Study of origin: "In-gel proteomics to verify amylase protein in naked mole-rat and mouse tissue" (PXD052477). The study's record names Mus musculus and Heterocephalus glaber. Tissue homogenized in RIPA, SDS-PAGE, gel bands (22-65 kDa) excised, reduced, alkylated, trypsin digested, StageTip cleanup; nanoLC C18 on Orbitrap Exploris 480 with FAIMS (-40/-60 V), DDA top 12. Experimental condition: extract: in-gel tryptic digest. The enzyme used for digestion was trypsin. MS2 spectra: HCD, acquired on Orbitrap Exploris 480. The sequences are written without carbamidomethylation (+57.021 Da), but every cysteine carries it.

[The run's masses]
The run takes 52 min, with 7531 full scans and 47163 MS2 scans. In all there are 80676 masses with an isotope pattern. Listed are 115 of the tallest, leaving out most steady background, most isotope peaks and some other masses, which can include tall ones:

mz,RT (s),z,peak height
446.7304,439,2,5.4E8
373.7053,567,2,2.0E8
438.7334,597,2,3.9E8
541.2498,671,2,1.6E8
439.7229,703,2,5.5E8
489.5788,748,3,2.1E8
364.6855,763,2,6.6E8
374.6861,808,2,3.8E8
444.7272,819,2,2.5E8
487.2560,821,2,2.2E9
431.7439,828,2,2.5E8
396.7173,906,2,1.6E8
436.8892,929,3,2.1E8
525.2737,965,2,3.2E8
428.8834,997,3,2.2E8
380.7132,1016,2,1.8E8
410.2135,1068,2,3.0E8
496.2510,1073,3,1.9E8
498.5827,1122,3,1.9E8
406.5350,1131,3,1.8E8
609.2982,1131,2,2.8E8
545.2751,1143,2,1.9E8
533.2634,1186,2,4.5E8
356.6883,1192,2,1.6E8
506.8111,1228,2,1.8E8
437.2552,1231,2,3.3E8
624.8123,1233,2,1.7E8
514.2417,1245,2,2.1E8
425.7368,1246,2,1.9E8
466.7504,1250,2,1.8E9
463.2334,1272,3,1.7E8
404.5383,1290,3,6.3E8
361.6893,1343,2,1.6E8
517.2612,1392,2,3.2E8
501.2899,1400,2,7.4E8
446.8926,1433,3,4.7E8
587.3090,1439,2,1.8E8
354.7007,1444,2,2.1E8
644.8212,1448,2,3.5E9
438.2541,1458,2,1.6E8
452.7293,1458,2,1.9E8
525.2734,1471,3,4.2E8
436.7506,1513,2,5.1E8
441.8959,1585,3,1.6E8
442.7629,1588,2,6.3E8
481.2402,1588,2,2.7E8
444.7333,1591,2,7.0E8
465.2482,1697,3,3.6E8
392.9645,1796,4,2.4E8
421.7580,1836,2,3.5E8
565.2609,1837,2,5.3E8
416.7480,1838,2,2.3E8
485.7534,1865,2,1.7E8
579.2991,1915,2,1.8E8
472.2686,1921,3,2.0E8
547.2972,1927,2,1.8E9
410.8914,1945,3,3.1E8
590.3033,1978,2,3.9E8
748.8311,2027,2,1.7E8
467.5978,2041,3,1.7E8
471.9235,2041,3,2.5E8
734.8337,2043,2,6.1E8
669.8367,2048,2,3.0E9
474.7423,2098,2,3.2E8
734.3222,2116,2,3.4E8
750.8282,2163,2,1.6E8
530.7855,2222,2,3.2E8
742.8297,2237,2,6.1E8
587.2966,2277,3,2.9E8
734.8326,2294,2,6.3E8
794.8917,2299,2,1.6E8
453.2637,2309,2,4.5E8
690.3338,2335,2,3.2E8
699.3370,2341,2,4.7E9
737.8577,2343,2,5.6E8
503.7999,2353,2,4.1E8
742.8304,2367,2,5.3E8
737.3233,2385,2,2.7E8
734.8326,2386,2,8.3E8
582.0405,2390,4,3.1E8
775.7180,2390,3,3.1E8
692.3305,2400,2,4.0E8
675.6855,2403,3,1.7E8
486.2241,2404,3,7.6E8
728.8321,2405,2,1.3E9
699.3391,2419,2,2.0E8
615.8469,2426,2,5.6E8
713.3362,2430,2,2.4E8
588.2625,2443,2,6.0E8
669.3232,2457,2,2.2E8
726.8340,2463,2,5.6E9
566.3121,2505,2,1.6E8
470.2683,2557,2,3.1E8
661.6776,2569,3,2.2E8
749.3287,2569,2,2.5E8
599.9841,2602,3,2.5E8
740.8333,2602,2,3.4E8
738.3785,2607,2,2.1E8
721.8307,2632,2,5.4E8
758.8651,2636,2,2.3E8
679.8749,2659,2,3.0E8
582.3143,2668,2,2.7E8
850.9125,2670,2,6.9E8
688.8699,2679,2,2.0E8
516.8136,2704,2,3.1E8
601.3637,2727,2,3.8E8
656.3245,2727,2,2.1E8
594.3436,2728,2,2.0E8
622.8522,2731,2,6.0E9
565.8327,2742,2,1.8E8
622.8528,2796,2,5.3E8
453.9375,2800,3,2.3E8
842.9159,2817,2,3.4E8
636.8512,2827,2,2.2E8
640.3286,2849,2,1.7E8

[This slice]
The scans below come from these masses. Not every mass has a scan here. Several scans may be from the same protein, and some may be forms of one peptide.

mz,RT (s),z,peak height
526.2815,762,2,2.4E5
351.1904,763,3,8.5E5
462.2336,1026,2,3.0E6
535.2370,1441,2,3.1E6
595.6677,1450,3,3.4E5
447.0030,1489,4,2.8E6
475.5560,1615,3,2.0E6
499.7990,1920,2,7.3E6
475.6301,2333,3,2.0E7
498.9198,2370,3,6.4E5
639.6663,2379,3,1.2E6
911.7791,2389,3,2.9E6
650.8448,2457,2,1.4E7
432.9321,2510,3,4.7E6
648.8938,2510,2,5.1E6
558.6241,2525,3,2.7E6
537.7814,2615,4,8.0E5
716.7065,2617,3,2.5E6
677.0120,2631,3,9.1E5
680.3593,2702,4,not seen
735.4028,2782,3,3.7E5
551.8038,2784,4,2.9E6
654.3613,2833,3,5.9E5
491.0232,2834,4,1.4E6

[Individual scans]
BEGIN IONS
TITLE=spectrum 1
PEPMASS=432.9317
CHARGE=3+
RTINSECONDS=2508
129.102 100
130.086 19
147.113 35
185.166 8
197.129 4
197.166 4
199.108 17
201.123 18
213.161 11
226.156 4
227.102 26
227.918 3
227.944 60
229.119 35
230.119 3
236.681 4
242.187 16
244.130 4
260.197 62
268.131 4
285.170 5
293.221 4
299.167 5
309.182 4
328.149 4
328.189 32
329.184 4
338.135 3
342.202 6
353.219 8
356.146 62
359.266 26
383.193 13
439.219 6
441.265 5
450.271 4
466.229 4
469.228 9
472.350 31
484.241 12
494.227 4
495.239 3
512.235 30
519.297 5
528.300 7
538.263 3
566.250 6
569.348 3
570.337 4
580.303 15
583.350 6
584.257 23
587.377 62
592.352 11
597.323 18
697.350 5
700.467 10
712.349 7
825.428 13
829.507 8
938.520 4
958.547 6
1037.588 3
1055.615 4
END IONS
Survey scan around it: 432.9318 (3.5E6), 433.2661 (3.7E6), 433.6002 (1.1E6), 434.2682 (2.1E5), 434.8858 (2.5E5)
ID: LKPEEIDLVLK
Match confidence: 99%
From: Sulfotransferase (SULT2A1, G5AV23, Heterocephalus glaber)
Labelled peaks:
129.102: y1-18
356.146: int. PEE
260.197: y2
587.377: y5
147.113: y1
328.189: int. DLV
472.350: y4
359.266: y3
584.257: int. PEEID
130.086: y1-17
597.323: b5
242.187: b2
580.303: b5-17
484.241: int. KPEE
592.352: y10^2+
700.467: y6
469.228: int. PEEI
829.507: y7
528.300: y9^2+
958.547: y8
342.202: int. IDL
583.350: y10-18^2+
299.167: b5^2+
519.297: b9^2+
450.271: b4-18
938.520: b8
236.681: y4^2+
338.135: int. PEE-18
1037.588: b9

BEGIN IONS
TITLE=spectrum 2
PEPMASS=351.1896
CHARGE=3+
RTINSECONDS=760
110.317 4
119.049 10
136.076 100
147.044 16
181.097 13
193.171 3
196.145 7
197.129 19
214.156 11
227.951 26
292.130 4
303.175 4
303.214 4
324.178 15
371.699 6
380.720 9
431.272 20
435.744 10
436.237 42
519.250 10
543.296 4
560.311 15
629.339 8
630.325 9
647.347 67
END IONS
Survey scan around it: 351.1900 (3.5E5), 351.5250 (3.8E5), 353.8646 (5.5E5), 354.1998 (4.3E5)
ID: YQISEQRK
Match confidence: 99%
From: 60S ribosomal protein L6 (RPL6, G5AKV6, Heterocephalus glaber)
Labelled peaks:
136.076: immonium Y
647.347: y5
436.237: y7-17^2+
431.272: y3
324.178: y5^2+
560.311: y4
435.744: y7-18^2+
380.720: y6^2+
630.325: y5-17
629.339: y5-18
543.296: y4-17
303.214: y2
292.130: b2

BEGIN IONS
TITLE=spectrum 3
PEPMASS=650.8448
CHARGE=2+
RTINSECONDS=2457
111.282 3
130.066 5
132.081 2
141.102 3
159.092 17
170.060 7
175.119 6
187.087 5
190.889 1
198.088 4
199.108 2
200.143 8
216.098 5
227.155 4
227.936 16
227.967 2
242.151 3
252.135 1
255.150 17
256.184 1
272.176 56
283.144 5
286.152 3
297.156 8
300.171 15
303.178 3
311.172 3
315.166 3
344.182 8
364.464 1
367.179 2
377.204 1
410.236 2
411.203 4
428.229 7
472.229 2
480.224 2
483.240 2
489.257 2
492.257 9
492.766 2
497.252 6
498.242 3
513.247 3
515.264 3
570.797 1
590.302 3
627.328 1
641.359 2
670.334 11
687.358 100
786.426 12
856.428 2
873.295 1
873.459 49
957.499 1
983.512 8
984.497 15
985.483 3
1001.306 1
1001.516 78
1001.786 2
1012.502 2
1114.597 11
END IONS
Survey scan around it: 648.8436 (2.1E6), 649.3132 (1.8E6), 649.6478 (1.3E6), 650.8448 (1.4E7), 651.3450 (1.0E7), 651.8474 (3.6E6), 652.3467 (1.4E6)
ID: WIQSVPTWQR
Match confidence: 99%
From: Sulfotransferase (SULT2A1, G5AV23, Heterocephalus glaber)
Labelled peaks:
687.358: y5
1001.516: y8
272.176: a2
873.459: y7
159.092: immonium W
300.171: b2
984.497: y8-17
786.426: y6
670.334: y5-17
1114.597: y9
492.257: y8-18^2+
297.156: int. QSV-18
344.182: y5^2+
983.512: y8-18
428.229: b3
175.119: y1
497.252: b4-18
216.098: int. QS
198.088: int. QS-18
411.203: b3-17
590.302: y4
515.264: b4
242.151: int. IQ
315.166: int. QSV
513.247: int. PTWQ
303.178: y2
286.152: y2-17
472.229: y3-17
489.257: y3
856.428: y7-17
199.108: int. PT

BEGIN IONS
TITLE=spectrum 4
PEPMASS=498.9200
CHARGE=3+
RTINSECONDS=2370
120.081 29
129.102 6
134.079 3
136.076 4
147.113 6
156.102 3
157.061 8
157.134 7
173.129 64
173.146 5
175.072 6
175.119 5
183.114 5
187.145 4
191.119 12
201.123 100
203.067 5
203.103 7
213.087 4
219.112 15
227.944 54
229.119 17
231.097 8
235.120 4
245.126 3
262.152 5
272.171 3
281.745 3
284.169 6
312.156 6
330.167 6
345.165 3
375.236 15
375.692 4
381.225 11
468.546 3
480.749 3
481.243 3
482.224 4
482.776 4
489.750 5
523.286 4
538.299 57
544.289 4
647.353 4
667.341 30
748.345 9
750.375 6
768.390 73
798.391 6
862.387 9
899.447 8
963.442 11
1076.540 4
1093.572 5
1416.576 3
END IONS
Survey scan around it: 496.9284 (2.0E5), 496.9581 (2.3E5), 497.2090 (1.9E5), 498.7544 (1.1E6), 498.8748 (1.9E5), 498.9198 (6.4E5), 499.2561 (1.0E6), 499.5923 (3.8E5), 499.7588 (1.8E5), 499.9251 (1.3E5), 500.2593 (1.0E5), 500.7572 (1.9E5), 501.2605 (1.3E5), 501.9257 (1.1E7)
ID: SLFALTNGM[Oxidation]YPHK
Match confidence: 99%
From: 60S ribosomal protein L6 (RPL6, G5AKV6, Heterocephalus glaber)
Labelled peaks:
201.123: b2
173.129: a2
120.081: immonium F
191.119: y3^2+
963.442: y8
381.225: y3
862.387: y7
748.345: y6
284.169: y2
147.113: y1
798.391: y7-64
129.102: y1-18
183.114: b2-18
544.289: y4
136.076: immonium Y
482.224: y8^2+
Likely co-fragmented peptide: DLTEYLSR, charge 2, m/z 498.75; its peaks: y1 175.119, b2 229.119, y2 262.152, b3 330.167, y3 375.236, y4 538.299, y5 667.341, y6 768.390

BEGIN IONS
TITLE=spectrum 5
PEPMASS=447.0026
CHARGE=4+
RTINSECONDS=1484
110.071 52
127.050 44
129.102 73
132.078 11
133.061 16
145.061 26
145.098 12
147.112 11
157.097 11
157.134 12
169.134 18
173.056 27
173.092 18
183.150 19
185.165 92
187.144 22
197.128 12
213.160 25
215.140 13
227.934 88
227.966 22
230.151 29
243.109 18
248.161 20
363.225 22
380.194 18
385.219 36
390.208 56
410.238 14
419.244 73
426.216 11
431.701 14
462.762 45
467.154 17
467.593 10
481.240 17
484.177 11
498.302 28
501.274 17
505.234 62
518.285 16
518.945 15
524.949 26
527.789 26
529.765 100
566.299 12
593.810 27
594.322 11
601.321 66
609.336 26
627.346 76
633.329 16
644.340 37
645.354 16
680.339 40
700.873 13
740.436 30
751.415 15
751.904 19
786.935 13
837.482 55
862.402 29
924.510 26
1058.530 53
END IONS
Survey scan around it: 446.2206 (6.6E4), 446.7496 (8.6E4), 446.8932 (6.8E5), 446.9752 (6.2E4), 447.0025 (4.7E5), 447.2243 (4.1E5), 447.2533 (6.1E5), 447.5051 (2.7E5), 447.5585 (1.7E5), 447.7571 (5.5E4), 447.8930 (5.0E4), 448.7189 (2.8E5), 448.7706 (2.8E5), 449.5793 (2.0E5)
ID: VLATITKPVGGDKN[Deamidated]GGTR
Match confidence: 99%
From: 60S ribosomal protein L6 (RPL6, G5AKV6, Heterocephalus glaber)
Labelled peaks:
529.765: y11^2+
185.165: a2
505.234: y5
390.208: y4
1058.530: y11
644.340: y13^2+
862.402: y9
593.810: y12^2+
524.949: y16^3+
213.160: b2
501.274: y15^3+
481.240: y10^2+
633.329: y6
751.415: y15^2+
431.701: y9^2+
700.873: y14^2+
786.935: y16^2+
467.593: y14^3+

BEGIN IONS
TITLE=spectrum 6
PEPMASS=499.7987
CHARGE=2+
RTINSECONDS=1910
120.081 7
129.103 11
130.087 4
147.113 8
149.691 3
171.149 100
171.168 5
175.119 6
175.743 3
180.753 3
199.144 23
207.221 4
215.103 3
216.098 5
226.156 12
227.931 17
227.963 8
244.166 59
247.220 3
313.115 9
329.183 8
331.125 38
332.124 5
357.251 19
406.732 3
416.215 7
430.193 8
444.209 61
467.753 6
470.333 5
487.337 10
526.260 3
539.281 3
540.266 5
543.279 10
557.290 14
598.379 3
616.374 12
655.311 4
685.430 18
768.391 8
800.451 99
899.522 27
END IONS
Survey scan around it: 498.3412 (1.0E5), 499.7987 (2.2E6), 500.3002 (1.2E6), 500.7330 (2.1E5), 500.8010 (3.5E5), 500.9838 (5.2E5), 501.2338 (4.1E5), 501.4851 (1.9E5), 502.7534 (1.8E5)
ID: VVDSQILPK
Match confidence: 99%
From: 60S ribosomal protein L6 (RPL6, G5AKV6, Heterocephalus glaber)
Labelled peaks:
171.149: a2
800.451: y7
444.209: int. DSQI
244.166: y2
331.125: int. DSQ
899.522: y8
199.144: b2
357.251: y3
685.430: y6
226.156: y2-18
129.103: y1-18
313.115: int. DSQ-18
329.183: int. SQI
430.193: int. VDSQ
147.113: y1
470.333: y4
216.098: int. SQ
130.087: y1-17
215.103: int. VD

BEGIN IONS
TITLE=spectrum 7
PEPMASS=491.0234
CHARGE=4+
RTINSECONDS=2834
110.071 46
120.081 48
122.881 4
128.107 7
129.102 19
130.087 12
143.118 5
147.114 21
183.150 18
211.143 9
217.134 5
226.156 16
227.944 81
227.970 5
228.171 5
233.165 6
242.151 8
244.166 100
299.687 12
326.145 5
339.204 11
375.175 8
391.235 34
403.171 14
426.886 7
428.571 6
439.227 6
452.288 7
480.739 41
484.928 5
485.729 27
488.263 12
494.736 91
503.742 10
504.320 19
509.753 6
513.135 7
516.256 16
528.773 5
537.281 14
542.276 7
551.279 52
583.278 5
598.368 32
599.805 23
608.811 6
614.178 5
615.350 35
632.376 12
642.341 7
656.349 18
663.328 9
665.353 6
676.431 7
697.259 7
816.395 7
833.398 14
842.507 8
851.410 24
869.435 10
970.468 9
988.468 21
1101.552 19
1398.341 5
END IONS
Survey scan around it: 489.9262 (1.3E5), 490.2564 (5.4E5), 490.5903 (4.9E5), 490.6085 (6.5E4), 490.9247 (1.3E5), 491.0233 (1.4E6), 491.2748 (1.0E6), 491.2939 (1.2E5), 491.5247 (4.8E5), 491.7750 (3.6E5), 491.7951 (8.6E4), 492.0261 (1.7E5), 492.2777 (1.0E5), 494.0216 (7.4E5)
ID: EGPHIFTSHLPIQLFPK
Match confidence: 99%
From: Sulfotransferase (SULT2A1, G5AV23, Heterocephalus glaber)
Labelled peaks:
244.166: y2
494.736: b9-18^2+
551.279: b10-18^2+
120.081: immonium F
110.071: immonium H
615.350: y5-17
391.235: y3
851.410: b8-18
599.805: b11-18^2+
988.468: b9-18
147.114: y1
1101.552: b10-18
129.102: y1-18
504.320: y4
656.349: b12-18^2+
183.150: int. LP-28
226.156: y2-18
516.256: b5-18
403.171: b4-18
632.376: y5
130.087: y1-17
339.204: int. PIQ
503.742: b9^2+
663.328: b6-18
211.143: int. LP
242.151: int. IQ
452.288: int. LPIQ
608.811: b11^2+
665.353: b12^2+
326.145: int. TSH

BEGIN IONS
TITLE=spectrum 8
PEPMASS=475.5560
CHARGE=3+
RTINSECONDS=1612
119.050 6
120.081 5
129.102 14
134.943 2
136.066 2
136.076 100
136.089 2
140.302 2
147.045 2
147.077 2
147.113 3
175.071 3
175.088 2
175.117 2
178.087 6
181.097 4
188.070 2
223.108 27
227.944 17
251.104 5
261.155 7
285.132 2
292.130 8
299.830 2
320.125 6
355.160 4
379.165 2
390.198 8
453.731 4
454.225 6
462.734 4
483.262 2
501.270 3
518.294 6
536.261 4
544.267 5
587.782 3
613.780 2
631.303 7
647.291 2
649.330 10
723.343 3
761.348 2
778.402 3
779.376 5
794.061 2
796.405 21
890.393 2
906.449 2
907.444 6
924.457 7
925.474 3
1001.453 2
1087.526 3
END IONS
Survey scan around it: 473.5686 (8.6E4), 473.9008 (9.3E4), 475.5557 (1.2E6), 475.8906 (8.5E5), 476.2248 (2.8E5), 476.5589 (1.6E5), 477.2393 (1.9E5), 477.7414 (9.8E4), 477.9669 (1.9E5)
ID: YSSYQFMKENK
Match confidence: 99%
From: Sulfotransferase (SULT2A1, G5AV23, Heterocephalus glaber)
Labelled peaks:
136.076: immonium Y
223.108: a2
796.405: y6
129.102: y1-18
649.330: y5
292.130: int. YQ
390.198: y3
924.457: y7
631.303: y10^2+
261.155: y2
518.294: y4
907.444: y7-17
320.125: b3-18
454.225: y7-17^2+
120.081: immonium F
251.104: b2
544.267: y8^2+
779.376: y6-17
453.731: y7-18^2+
462.734: y7^2+
587.782: y9^2+
501.270: y4-17
147.113: y1
1087.526: y8
175.071: int. SS
147.077: int. SS-28
906.449: y7-18

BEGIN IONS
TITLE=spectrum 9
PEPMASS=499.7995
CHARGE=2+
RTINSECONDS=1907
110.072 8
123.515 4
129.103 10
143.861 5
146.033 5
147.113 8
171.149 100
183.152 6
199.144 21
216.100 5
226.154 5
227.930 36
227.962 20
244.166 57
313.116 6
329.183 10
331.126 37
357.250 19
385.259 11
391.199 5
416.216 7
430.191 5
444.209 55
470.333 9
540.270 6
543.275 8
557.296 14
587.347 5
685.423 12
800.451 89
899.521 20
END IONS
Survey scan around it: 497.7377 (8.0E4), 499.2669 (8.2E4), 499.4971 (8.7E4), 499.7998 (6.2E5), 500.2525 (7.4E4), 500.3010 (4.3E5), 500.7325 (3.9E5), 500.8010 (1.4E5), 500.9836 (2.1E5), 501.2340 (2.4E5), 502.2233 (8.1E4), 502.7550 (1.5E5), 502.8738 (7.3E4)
The same precursor as scan 6 and at about the same time. The peaks in common include scan 6's b2, y1, y2, y3, y4, y6, y7 and y8.
ID: VVDSQILPK
Match confidence: 99%
From: 60S ribosomal protein L6 (RPL6, G5AKV6, Heterocephalus glaber)
Labelled peaks:
171.149: a2
800.451: y7
244.166: y2
444.209: int. DSQI
331.126: int. DSQ
199.144: b2
899.521: y8
357.250: y3
685.423: y6
329.183: int. SQI
129.103: y1-18
470.333: y4
147.113: y1
313.116: int. DSQ-18
430.191: int. VDSQ
226.154: y2-18
216.100: int. SQ

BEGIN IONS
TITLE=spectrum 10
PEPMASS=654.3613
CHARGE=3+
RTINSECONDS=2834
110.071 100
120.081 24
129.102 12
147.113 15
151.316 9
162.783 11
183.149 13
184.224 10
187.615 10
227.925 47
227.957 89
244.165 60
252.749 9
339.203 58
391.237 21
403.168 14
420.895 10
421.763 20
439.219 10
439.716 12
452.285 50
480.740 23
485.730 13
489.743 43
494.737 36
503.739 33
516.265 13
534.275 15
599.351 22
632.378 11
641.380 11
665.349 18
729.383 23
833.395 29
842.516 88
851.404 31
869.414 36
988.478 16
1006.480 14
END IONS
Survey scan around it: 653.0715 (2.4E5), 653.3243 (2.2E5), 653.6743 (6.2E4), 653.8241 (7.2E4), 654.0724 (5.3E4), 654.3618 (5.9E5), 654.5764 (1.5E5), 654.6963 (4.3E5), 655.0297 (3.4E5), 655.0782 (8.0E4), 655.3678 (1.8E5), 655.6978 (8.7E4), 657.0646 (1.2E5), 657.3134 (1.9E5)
The same neutral mass as scan 7, in a different charge state and at about the same time. Recurring here: that scan's b9^2+, b12^2+, y1, y2, y3 and y5.
ID: EGPHIFTSHLPIQLFPK
Match confidence: 99%
From: Sulfotransferase (SULT2A1, G5AV23, Heterocephalus glaber)
Labelled peaks:
110.071: immonium H
842.516: y7
244.165: y2
339.203: int. PIQ
452.285: int. LPIQ
869.414: b8
494.737: b9-18^2+
503.739: b9^2+
851.404: b8-18
120.081: immonium F
729.383: b13^2+
391.237: y3
421.763: y7^2+
665.349: b12^2+
988.478: b9-18
534.275: b5
147.113: y1
403.168: b4-18
1006.480: b9
516.265: b5-18
129.102: y1-18
632.378: y5

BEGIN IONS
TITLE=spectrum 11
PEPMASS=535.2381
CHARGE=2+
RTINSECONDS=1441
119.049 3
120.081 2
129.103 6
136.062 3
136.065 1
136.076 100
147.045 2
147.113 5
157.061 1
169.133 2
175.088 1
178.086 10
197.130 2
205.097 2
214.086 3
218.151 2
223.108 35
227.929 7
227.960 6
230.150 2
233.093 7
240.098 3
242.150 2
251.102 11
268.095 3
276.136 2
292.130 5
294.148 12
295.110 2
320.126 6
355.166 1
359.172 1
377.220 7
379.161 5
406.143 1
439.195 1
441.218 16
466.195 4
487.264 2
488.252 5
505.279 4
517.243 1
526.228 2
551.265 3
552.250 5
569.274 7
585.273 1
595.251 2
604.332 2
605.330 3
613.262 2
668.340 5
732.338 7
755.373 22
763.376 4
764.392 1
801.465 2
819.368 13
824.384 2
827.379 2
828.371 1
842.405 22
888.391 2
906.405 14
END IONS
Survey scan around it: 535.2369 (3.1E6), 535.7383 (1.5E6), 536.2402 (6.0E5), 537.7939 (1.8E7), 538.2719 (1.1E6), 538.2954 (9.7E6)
Against scan 8, the neutral mass is about 355.18 Da lighter. Shared peaks include scan 8's b2 and y1. Shifted by that mass: scan 8's y5 to 294.148 (y2 here), y6 to 441.218 (y3 here), y7 to 569.274 (y4 here), y8 to 732.338 (y5 here).
ID: YSSYQFM[Oxidation]K
Match confidence: 99%
From: Sulfotransferase (SULT2A1, G5AV23, Heterocephalus glaber)
Labelled peaks:
136.076: immonium Y
223.108: a2
755.373: y6-64
842.405: y7-64
441.218: y3
906.405: y7
819.368: y6
294.148: y2
251.102: b2
377.220: y3-64
233.093: b2-18
732.338: y5
569.274: y4
129.103: y1-18
320.126: b3-18
552.250: y4-17
379.161: int. SYQ
668.340: y5-64
292.130: int. YQ
147.113: y1
466.195: int. SSYQ
505.279: y4-64
551.265: y4-18
230.150: y2-64
526.228: p-18^2+
276.136: y2-18
888.391: y7-18
295.110: int. FM[Oxidation]
120.081: immonium F
439.195: int. YQF

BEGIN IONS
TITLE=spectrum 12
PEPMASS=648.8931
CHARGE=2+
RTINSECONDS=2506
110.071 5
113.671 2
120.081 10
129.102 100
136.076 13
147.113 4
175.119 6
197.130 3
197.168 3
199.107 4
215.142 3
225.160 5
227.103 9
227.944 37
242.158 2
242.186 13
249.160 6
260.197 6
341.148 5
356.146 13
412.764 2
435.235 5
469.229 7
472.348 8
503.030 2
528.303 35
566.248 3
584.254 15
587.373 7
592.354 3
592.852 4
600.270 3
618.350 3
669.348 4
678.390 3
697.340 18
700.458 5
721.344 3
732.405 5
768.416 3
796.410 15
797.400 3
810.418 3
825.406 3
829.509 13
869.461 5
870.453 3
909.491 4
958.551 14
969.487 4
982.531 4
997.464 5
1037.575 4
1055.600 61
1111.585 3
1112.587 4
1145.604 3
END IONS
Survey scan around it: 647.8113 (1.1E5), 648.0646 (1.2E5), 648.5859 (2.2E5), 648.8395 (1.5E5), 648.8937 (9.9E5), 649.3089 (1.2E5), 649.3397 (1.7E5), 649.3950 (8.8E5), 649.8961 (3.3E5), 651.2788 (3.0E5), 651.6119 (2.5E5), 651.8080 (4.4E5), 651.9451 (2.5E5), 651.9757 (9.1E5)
The same neutral mass as scan 1, at another charge and at about the same time. The peaks in common include scan 1's y2, y4, y5, y6, y7, y8, y9^2+ and y10^2+.
ID: LKPEEIDLVLK
Match confidence: 99%
From: Sulfotransferase (SULT2A1, G5AV23, Heterocephalus glaber)
Labelled peaks:
129.102: y1-18
1055.600: y9
528.303: y9^2+
697.340: int. PEEIDL
584.254: int. PEEID
958.551: y8
242.186: b2
356.146: int. PEE
829.509: y7
472.348: y4
587.373: y5
469.229: int. PEEI
260.197: y2
700.458: y6
225.160: b2-17
147.113: y1
592.852: y10^2+ M+1
1037.575: b9
592.354: y10^2+

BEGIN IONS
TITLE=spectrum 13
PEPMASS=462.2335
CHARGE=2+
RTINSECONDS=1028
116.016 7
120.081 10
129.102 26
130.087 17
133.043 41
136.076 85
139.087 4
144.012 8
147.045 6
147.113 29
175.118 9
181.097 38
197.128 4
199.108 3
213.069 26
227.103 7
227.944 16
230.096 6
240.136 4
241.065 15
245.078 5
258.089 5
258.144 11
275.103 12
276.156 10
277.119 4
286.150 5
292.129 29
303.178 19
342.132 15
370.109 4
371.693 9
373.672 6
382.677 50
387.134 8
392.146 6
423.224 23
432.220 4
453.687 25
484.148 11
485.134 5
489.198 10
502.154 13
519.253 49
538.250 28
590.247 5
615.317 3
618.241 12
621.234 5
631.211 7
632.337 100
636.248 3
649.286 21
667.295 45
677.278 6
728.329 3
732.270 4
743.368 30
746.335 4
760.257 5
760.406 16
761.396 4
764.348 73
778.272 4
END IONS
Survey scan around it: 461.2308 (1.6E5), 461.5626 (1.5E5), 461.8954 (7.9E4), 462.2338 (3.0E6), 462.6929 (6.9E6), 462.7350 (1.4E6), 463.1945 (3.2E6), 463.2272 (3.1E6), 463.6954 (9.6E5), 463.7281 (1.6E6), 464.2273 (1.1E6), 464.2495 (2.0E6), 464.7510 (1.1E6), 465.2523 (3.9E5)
Relative to scan 2, this peptide measures about 128.09 Da lighter. The peaks in common include scan 2's b2. Moved by the same mass: that scan's y2 to 175.118 (y1 here), y3 to 303.178 (y2 here), y4 to 432.220 (y3 here), y5 to 519.253 (y4 here).
ID: YQISEQR
Match confidence: 99%
From: 60S ribosomal protein L6 (RPL6, G5AKV6, Heterocephalus glaber)
Labelled peaks:
632.337: y5
136.076: immonium Y
519.253: y4
743.368: y6-17
292.129: b2
303.178: y2
275.103: b2-17
371.693: y6-18^2+
175.118: y1
286.150: y2-17
432.220: y3
Likely co-fragmented peptide: CPEDFEK, charge 2, m/z 462.69; its peaks: y1 147.113, b2 258.089, y2 276.156, b3 387.134, y3 423.224, y4 538.250, y5 667.295, y6 764.348, b6 778.272

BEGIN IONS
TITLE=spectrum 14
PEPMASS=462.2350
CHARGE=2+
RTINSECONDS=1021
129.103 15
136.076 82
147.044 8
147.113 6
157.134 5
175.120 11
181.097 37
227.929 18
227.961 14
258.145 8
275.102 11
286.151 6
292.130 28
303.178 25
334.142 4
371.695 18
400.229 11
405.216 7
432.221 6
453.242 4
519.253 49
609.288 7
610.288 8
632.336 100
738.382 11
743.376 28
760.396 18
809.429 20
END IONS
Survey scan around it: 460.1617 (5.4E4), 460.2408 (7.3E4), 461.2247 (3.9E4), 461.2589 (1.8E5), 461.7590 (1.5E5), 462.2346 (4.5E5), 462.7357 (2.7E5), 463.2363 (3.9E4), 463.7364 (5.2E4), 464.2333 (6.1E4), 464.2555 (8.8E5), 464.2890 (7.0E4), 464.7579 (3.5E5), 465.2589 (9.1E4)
Same precursor as scan 13 and at about the same time. Shared peaks include that scan's b2, y1, y2, y3, y4 and y5.
ID: YQISEQR
Match confidence: 99%
From: 60S ribosomal protein L6 (RPL6, G5AKV6, Heterocephalus glaber)
Labelled peaks:
632.336: y5
136.076: immonium Y
519.253: y4
743.376: y6-17
292.130: b2
303.178: y2
371.695: y6-18^2+
760.396: y6
175.120: y1
275.102: b2-17
405.216: b3
286.151: y2-17
432.221: y3

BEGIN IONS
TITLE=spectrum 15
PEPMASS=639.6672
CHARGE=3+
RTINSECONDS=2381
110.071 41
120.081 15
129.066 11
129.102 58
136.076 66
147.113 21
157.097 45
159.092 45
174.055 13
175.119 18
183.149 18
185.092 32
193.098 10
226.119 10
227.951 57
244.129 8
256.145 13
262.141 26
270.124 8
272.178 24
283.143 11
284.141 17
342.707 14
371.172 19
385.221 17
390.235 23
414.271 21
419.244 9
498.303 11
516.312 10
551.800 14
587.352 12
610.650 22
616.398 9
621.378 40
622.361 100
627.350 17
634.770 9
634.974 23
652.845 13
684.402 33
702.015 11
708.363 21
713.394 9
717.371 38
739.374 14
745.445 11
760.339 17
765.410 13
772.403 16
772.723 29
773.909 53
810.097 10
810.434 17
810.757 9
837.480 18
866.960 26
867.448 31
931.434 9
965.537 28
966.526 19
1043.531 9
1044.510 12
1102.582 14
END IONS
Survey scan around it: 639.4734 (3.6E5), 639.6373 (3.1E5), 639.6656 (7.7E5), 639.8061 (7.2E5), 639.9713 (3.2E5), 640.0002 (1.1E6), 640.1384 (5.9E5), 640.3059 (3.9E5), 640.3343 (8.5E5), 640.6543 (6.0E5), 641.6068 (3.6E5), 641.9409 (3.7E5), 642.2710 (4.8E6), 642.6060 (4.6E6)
ID: SPWIETTHGYELLKDK
Match confidence: 99%
From: Sulfotransferase (SULT2A1, G5AV23, Heterocephalus glaber)
Labelled peaks:
136.076: immonium Y
129.102: y1-18
773.909: y13^2+
157.097: a2
159.092: immonium W
110.071: immonium H
717.371: y12^2+
185.092: b2
965.537: y8
866.960: y14^2+
262.141: y2
390.235: y3
610.650: y15^3+
147.113: y1
708.363: y12-18^2+
371.172: b3
551.800: y9^2+
1102.582: y9
652.845: y11^2+
745.445: y6
616.398: y5
244.129: y2-18

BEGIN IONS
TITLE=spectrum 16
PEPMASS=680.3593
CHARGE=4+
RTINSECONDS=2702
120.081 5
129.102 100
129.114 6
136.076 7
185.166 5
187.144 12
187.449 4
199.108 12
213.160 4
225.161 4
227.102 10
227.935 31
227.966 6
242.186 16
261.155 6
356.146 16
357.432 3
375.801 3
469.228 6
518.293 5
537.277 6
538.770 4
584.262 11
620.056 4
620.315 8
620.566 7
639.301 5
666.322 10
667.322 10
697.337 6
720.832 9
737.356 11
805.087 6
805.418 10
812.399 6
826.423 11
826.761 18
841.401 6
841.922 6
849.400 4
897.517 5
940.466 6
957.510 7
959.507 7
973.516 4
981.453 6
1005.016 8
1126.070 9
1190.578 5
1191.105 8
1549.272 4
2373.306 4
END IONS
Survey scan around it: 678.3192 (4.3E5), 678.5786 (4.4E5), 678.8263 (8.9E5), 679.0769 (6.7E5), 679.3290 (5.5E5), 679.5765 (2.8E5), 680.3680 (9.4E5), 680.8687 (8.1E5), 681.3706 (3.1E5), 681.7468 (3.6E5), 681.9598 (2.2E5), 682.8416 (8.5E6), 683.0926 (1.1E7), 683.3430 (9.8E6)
ID: LKPEEIDLVLKYSSYQFM[Oxidation]KENK
Match confidence: 99%
From: Sulfotransferase (SULT2A1, G5AV23, Heterocephalus glaber)
Labelled peaks:
129.102: y1-18
826.761: y20^3+ M+1
356.146: int. PEE
242.186: b2
826.423: y20^3+
1126.070: y18^2+
720.832: y11^2+
1005.016: y16^2+
136.076: immonium Y
812.399: y6
261.155: y2
940.466: y7
469.228: int. PEEI
841.401: y13^2+
697.337: int. PEEIDL
1190.578: y19^2+
120.081: immonium F
518.293: y4
639.301: y10^2+
225.161: b2-17

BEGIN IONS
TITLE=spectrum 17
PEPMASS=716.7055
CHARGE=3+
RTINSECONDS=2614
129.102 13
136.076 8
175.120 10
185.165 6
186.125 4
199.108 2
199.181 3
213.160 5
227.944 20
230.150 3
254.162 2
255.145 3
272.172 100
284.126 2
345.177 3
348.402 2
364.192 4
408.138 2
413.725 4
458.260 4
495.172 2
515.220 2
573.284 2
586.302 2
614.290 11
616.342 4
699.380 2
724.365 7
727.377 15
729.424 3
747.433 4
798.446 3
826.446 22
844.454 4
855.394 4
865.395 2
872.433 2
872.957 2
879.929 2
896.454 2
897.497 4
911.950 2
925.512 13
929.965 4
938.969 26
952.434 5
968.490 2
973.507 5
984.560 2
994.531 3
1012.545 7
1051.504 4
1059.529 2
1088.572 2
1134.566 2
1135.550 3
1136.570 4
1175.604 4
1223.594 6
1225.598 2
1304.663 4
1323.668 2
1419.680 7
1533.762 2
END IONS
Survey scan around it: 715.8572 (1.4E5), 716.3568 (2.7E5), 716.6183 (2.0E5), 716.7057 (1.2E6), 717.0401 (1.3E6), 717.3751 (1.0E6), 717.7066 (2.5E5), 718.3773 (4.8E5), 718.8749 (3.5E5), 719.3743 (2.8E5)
ID: DRENVLVVSYEDLTKDPR
Match confidence: 99%
From: Sulfotransferase (SULT2A1, G5AV23, Heterocephalus glaber)
Labelled peaks:
272.172: y2
938.969: b16^2+
826.446: b7
727.377: b6
925.512: b8
614.290: b5
175.120: y1
136.076: immonium Y
1419.680: b12
1012.545: b9
185.165: int. VL-28
1223.594: y10
973.507: y8
213.160: int. VL
1304.663: b11
413.725: b7^2+
364.192: b6^2+
844.454: y7
616.342: y5
929.965: b16-18^2+
458.260: int. DLTK
1136.570: y9
1175.604: b10
798.446: a7
230.150: int. TK
255.145: y2-17
994.531: b9-18
729.424: y6
345.177: int. TKD
699.380: a6
515.220: b4
495.172: int. SYED
408.138: int. YED
254.162: y2-18

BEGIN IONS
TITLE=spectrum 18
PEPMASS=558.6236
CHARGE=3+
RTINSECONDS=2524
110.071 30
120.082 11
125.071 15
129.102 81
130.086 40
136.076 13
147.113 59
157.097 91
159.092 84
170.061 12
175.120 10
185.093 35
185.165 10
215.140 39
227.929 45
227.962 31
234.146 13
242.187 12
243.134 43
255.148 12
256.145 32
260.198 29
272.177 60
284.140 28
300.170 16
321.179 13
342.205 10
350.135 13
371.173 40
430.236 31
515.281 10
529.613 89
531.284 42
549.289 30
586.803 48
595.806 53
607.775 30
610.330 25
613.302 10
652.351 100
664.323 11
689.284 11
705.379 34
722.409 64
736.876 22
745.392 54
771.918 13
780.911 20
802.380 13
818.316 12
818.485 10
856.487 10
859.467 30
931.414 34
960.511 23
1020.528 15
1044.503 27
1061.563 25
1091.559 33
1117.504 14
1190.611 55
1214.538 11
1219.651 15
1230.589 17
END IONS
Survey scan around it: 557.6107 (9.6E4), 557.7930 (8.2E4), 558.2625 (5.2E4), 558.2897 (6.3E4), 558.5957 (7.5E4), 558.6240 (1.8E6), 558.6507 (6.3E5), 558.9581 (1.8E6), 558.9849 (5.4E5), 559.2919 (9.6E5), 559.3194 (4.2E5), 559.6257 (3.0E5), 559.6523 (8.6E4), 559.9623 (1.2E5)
Compared with scan 15, the neutral mass is about 243.13 Da lighter. Shared peaks include scan 15's b2, b3 and y1. Moved by the same mass, divided by the ion's charge: that scan's y8 to 722.409 (y6 here), y9 to 859.467 (y7 here), y9^2+ to 430.236 (y7^2+ here), y11^2+ to 531.284 (y9^2+ here), y12^2+ to 595.806 (y10^2+ here).
ID: SPWIETTHGYELLK
Match confidence: 99%
From: Sulfotransferase (SULT2A1, G5AV23, Heterocephalus glaber)
Labelled peaks:
652.351: y11^2+
157.097: a2
529.613: y13^3+
159.092: immonium W
129.102: y1-18
722.409: y6
272.177: int. WI-28
147.113: y1
1190.611: y10
745.392: y12^2+
595.806: y10^2+
586.803: y10-18^2+
531.284: y9^2+
130.086: y1-17
371.173: b3
185.093: b2
705.379: y6-17
256.145: int. PW-28
430.236: y7^2+
859.467: y7
110.071: immonium H
260.198: y2
284.140: int. PW
1061.563: y9
960.511: y8
736.876: y12-17^2+
300.170: int. WI
350.135: int. GYE
136.076: immonium Y
242.187: y2-18
613.302: b5
Likely co-fragmented peptide: IEVIKASDLGVDLSSK, charge 3, m/z 558.65; its peaks: y2 234.146, b2 243.134, y3 321.179, b3 342.205, y5 549.289, y10 1020.528, y11 1091.559, y12 1219.651

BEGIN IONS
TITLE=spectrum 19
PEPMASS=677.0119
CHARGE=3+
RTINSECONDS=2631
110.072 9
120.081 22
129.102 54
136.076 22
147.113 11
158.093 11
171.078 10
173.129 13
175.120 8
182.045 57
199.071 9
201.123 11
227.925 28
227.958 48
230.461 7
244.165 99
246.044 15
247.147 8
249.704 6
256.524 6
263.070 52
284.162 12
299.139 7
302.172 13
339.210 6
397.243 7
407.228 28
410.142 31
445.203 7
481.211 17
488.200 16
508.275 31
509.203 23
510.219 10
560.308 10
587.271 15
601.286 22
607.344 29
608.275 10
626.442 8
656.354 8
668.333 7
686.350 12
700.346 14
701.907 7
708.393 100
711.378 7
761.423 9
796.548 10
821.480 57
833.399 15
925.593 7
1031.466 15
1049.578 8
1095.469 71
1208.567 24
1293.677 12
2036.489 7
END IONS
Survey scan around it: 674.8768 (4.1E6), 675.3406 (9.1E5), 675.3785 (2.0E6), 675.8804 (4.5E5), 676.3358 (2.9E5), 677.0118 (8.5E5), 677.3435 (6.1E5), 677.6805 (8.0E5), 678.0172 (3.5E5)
ID: DM[Oxidation]FVVKDEDIITVTYPK
Match confidence: 99%
From: Sulfotransferase (SULT2A1, G5AV23, Heterocephalus glaber)
Labelled peaks:
708.393: y6
244.165: y2
1095.469: b9
821.480: y7
129.102: y1-18
263.070: b2
508.275: y4
410.142: b3
607.344: y5
407.228: y3
1208.567: b10
509.203: b4
136.076: immonium Y
120.081: immonium F
481.211: a4
488.200: int. KDED
833.399: b7-18
1031.466: b9-64
173.129: int. TV-28
302.172: int. TVT
284.162: int. TVT-18
1293.677: y11
201.123: int. TV
147.113: y1
608.275: b5
199.071: b2-64
1049.578: y9
711.378: y12^2+

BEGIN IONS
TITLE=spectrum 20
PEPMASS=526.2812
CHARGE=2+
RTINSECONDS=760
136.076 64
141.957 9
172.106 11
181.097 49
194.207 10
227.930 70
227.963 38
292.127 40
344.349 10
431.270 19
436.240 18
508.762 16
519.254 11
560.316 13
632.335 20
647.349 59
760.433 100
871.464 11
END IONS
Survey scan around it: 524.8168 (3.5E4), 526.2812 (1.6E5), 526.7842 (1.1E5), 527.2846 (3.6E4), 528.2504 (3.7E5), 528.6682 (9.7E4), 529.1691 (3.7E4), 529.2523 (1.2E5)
The same neutral mass as scan 2, in a different charge state and at about the same time. Shared peaks include that scan's b2, y3, y4 and y5.
ID: YQISEQRK
Match confidence: 99%
From: 60S ribosomal protein L6 (RPL6, G5AKV6, Heterocephalus glaber)
Labelled peaks:
760.433: y6
136.076: immonium Y
647.349: y5
292.127: b2
431.270: y3
436.240: y7-17^2+
560.316: y4
871.464: y7-17

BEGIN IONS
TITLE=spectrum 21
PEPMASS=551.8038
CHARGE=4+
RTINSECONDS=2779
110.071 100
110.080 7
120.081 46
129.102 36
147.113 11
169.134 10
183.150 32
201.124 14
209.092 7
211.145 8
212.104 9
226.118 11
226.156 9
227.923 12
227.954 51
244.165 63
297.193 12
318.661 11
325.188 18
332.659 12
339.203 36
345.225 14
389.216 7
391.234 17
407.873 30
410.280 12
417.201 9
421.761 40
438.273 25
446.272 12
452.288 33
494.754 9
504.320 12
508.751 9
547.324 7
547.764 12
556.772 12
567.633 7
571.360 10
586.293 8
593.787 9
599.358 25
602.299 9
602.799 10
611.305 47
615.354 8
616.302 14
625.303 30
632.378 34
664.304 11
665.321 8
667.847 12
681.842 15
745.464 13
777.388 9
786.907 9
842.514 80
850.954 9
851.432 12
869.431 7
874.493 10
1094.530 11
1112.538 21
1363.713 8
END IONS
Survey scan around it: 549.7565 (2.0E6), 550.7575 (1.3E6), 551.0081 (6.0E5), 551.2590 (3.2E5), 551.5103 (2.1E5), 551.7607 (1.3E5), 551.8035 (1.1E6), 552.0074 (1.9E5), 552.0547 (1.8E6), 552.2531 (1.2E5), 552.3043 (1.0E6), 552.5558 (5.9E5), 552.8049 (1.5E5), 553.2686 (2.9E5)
Compared with scan 7, the neutral mass is about 243.12 Da heavier. The peaks in common include that scan's y1, y2, y3, y4 and y5. Shifted by that mass, divided by the ion's charge: scan 7's b9^2+ to 625.303 (b11^2+ here), b12^2+ to 786.907 (b14^2+ here).
ID: DKEGPHIFTSHLPIQLFPK
Match confidence: 99%
From: Sulfotransferase (SULT2A1, G5AV23, Heterocephalus glaber)
Labelled peaks:
110.071: immonium H
842.514: y7
244.165: y2
120.081: immonium F
421.761: y7^2+
339.203: int. PIQ
129.102: y1-18
632.378: y5
452.288: int. LPIQ
183.150: int. LP-28
625.303: b11^2+
599.358: int. PIQLF
1112.538: b10
391.234: y3
681.842: b12^2+
616.302: b11-18^2+
745.464: y6
556.772: b10^2+
332.659: b6^2+
547.764: b10-18^2+
504.320: y4
226.118: b2-18
1094.530: b10-18
147.113: y1
664.304: b6
777.388: b7
850.954: b15^2+
417.201: b11^3+
226.156: y2-18
786.907: b14^2+
615.354: y5-17
211.145: int. LP
389.216: int. QLF
567.633: b15^3+

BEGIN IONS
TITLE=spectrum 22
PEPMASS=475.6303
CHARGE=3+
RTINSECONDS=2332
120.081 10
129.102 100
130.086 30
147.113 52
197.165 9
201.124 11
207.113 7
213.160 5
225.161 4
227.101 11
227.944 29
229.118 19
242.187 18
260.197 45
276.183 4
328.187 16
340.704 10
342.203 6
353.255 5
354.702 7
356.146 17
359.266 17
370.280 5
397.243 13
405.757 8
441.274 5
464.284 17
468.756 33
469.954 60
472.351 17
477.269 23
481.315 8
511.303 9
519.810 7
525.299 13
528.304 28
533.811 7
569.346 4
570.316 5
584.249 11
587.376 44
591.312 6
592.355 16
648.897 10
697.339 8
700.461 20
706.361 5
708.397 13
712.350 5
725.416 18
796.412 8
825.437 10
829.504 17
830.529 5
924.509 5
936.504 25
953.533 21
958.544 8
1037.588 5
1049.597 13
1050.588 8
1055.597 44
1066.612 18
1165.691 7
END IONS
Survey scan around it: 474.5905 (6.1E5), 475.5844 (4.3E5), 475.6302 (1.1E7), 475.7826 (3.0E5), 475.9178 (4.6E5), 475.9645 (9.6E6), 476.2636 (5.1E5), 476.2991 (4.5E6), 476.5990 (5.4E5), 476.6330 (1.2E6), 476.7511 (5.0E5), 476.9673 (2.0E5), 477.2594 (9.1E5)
Compared with scan 1, this peptide measures about 128.10 Da heavier. Recurring here: that scan's y3, y4, y5, y6, y7, y8, y9^2+ and y10^2+. Moved by the same mass: scan 1's b2 to 370.280 (b3 here), b5 to 725.416 (b6 here), b8 to 1066.612 (b9 here), b9 to 1165.691 (b10 here).
ID: KLKPEEIDLVLK
Match confidence: 99%
From: Sulfotransferase (SULT2A1, G5AV23, Heterocephalus glaber)
Labelled peaks:
129.102: y1-18
469.954: p-17^3+
147.113: y1
260.197: y2
1055.597: y9
587.376: y5
468.756: b8-17^2+
130.086: y1-17
528.304: y9^2+
936.504: b8-17
477.269: b8^2+
953.533: b8
700.461: y6
229.118: int. ID
725.416: b6
242.187: b2
1066.612: b9
829.504: y7
356.146: int. PEE
359.266: y3
472.351: y4
592.355: y10^2+
328.187: int. DLV
708.397: b6-17
1049.597: b9-17
525.299: b9-17^2+
227.101: int. PE
201.124: int. ID-28
648.897: y11^2+
697.339: int. PEEIDL
958.544: y8
533.811: b9^2+
354.702: b6-17^2+
1165.691: b10
342.203: int. IDL
370.280: b3
441.274: int. IDLV
1037.588: y9-18
213.160: int. LV
353.255: b3-17
225.161: b2-17

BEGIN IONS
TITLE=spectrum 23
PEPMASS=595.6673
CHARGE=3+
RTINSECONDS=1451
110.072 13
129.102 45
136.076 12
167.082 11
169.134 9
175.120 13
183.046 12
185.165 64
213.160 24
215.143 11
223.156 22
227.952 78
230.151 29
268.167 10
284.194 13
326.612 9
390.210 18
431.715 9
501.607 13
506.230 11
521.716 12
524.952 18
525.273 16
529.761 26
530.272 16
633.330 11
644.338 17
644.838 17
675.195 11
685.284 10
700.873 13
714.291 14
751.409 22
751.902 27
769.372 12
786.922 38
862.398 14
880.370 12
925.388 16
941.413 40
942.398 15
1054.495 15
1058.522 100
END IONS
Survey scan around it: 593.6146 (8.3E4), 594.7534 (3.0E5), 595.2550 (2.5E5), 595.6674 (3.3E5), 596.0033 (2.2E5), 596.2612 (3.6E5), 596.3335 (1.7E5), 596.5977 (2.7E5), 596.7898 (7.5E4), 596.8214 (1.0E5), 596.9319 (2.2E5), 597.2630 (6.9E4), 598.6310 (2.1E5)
Same neutral mass as scan 5, at another charge. Shared peaks include that scan's y9, y11, y11^2+, y13^2+, y14^2+, y15^2+, y16^2+ and y16^3+.
ID: VLATITKPVGGDKN[Deamidated]GGTR
Match confidence: 98%
From: 60S ribosomal protein L6 (RPL6, G5AKV6, Heterocephalus glaber)
Labelled peaks:
1058.522: y11
185.165: a2
786.922: y16^2+
230.151: int. TK
529.761: y11^2+
213.160: b2
751.409: y15^2+
390.210: y4
524.952: y16^3+
644.838: y13^2+ M+1
644.338: y13^2+
862.398: y9
700.873: y14^2+
284.194: b3
175.120: y1
633.330: y6

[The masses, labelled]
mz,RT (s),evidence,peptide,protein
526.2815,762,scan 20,YQISEQRK,RPL6
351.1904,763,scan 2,YQISEQRK,RPL6
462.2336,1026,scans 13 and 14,YQISEQR,RPL6
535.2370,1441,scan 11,YSSYQFM[Oxidation]K,SULT2A1
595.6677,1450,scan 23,VLATITKPVGGDKN[Deamidated]GGTR,RPL6
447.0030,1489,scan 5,VLATITKPVGGDKN[Deamidated]GGTR,RPL6
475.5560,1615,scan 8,YSSYQFMKENK,SULT2A1
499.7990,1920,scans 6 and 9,VVDSQILPK,RPL6
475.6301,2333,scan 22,KLKPEEIDLVLK,SULT2A1
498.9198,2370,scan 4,SLFALTNGM[Oxidation]YPHK,RPL6
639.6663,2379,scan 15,SPWIETTHGYELLKDK,SULT2A1
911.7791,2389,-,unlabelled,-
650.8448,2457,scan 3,WIQSVPTWQR,SULT2A1
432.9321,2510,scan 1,LKPEEIDLVLK,SULT2A1
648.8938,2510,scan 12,LKPEEIDLVLK,SULT2A1
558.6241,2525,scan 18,SPWIETTHGYELLK,SULT2A1
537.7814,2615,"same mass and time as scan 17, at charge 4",DRENVLVVSYEDLTKDPR,SULT2A1
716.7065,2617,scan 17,DRENVLVVSYEDLTKDPR,SULT2A1
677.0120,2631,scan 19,DM[Oxidation]FVVKDEDIITVTYPK,SULT2A1
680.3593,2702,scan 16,LKPEEIDLVLKYSSYQFM[Oxidation]KENK,SULT2A1
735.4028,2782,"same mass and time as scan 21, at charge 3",DKEGPHIFTSHLPIQLFPK,SULT2A1
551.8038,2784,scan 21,DKEGPHIFTSHLPIQLFPK,SULT2A1
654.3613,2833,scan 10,EGPHIFTSHLPIQLFPK,SULT2A1
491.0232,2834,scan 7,EGPHIFTSHLPIQLFPK,SULT2A1

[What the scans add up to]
- Scans 1, 3, 7, 8, 10, 11, 12, 15, 16, 17, 18, 19, 21 and 22: 12 peptides of Sulfotransferase (SULT2A1, G5AV23, Heterocephalus glaber). These scans cover residues 28-44, 65-107, 175-192 and 205-227 of its 285 residues.
- Scans 2, 4, 5, 6, 9, 13, 14, 20 and 23: 5 peptides of 60S ribosomal protein L6 (RPL6, G5AKV6, Heterocephalus glaber). These scans cover residues 87-104, 239-246, 251-259 and 272-284 of its 287 residues.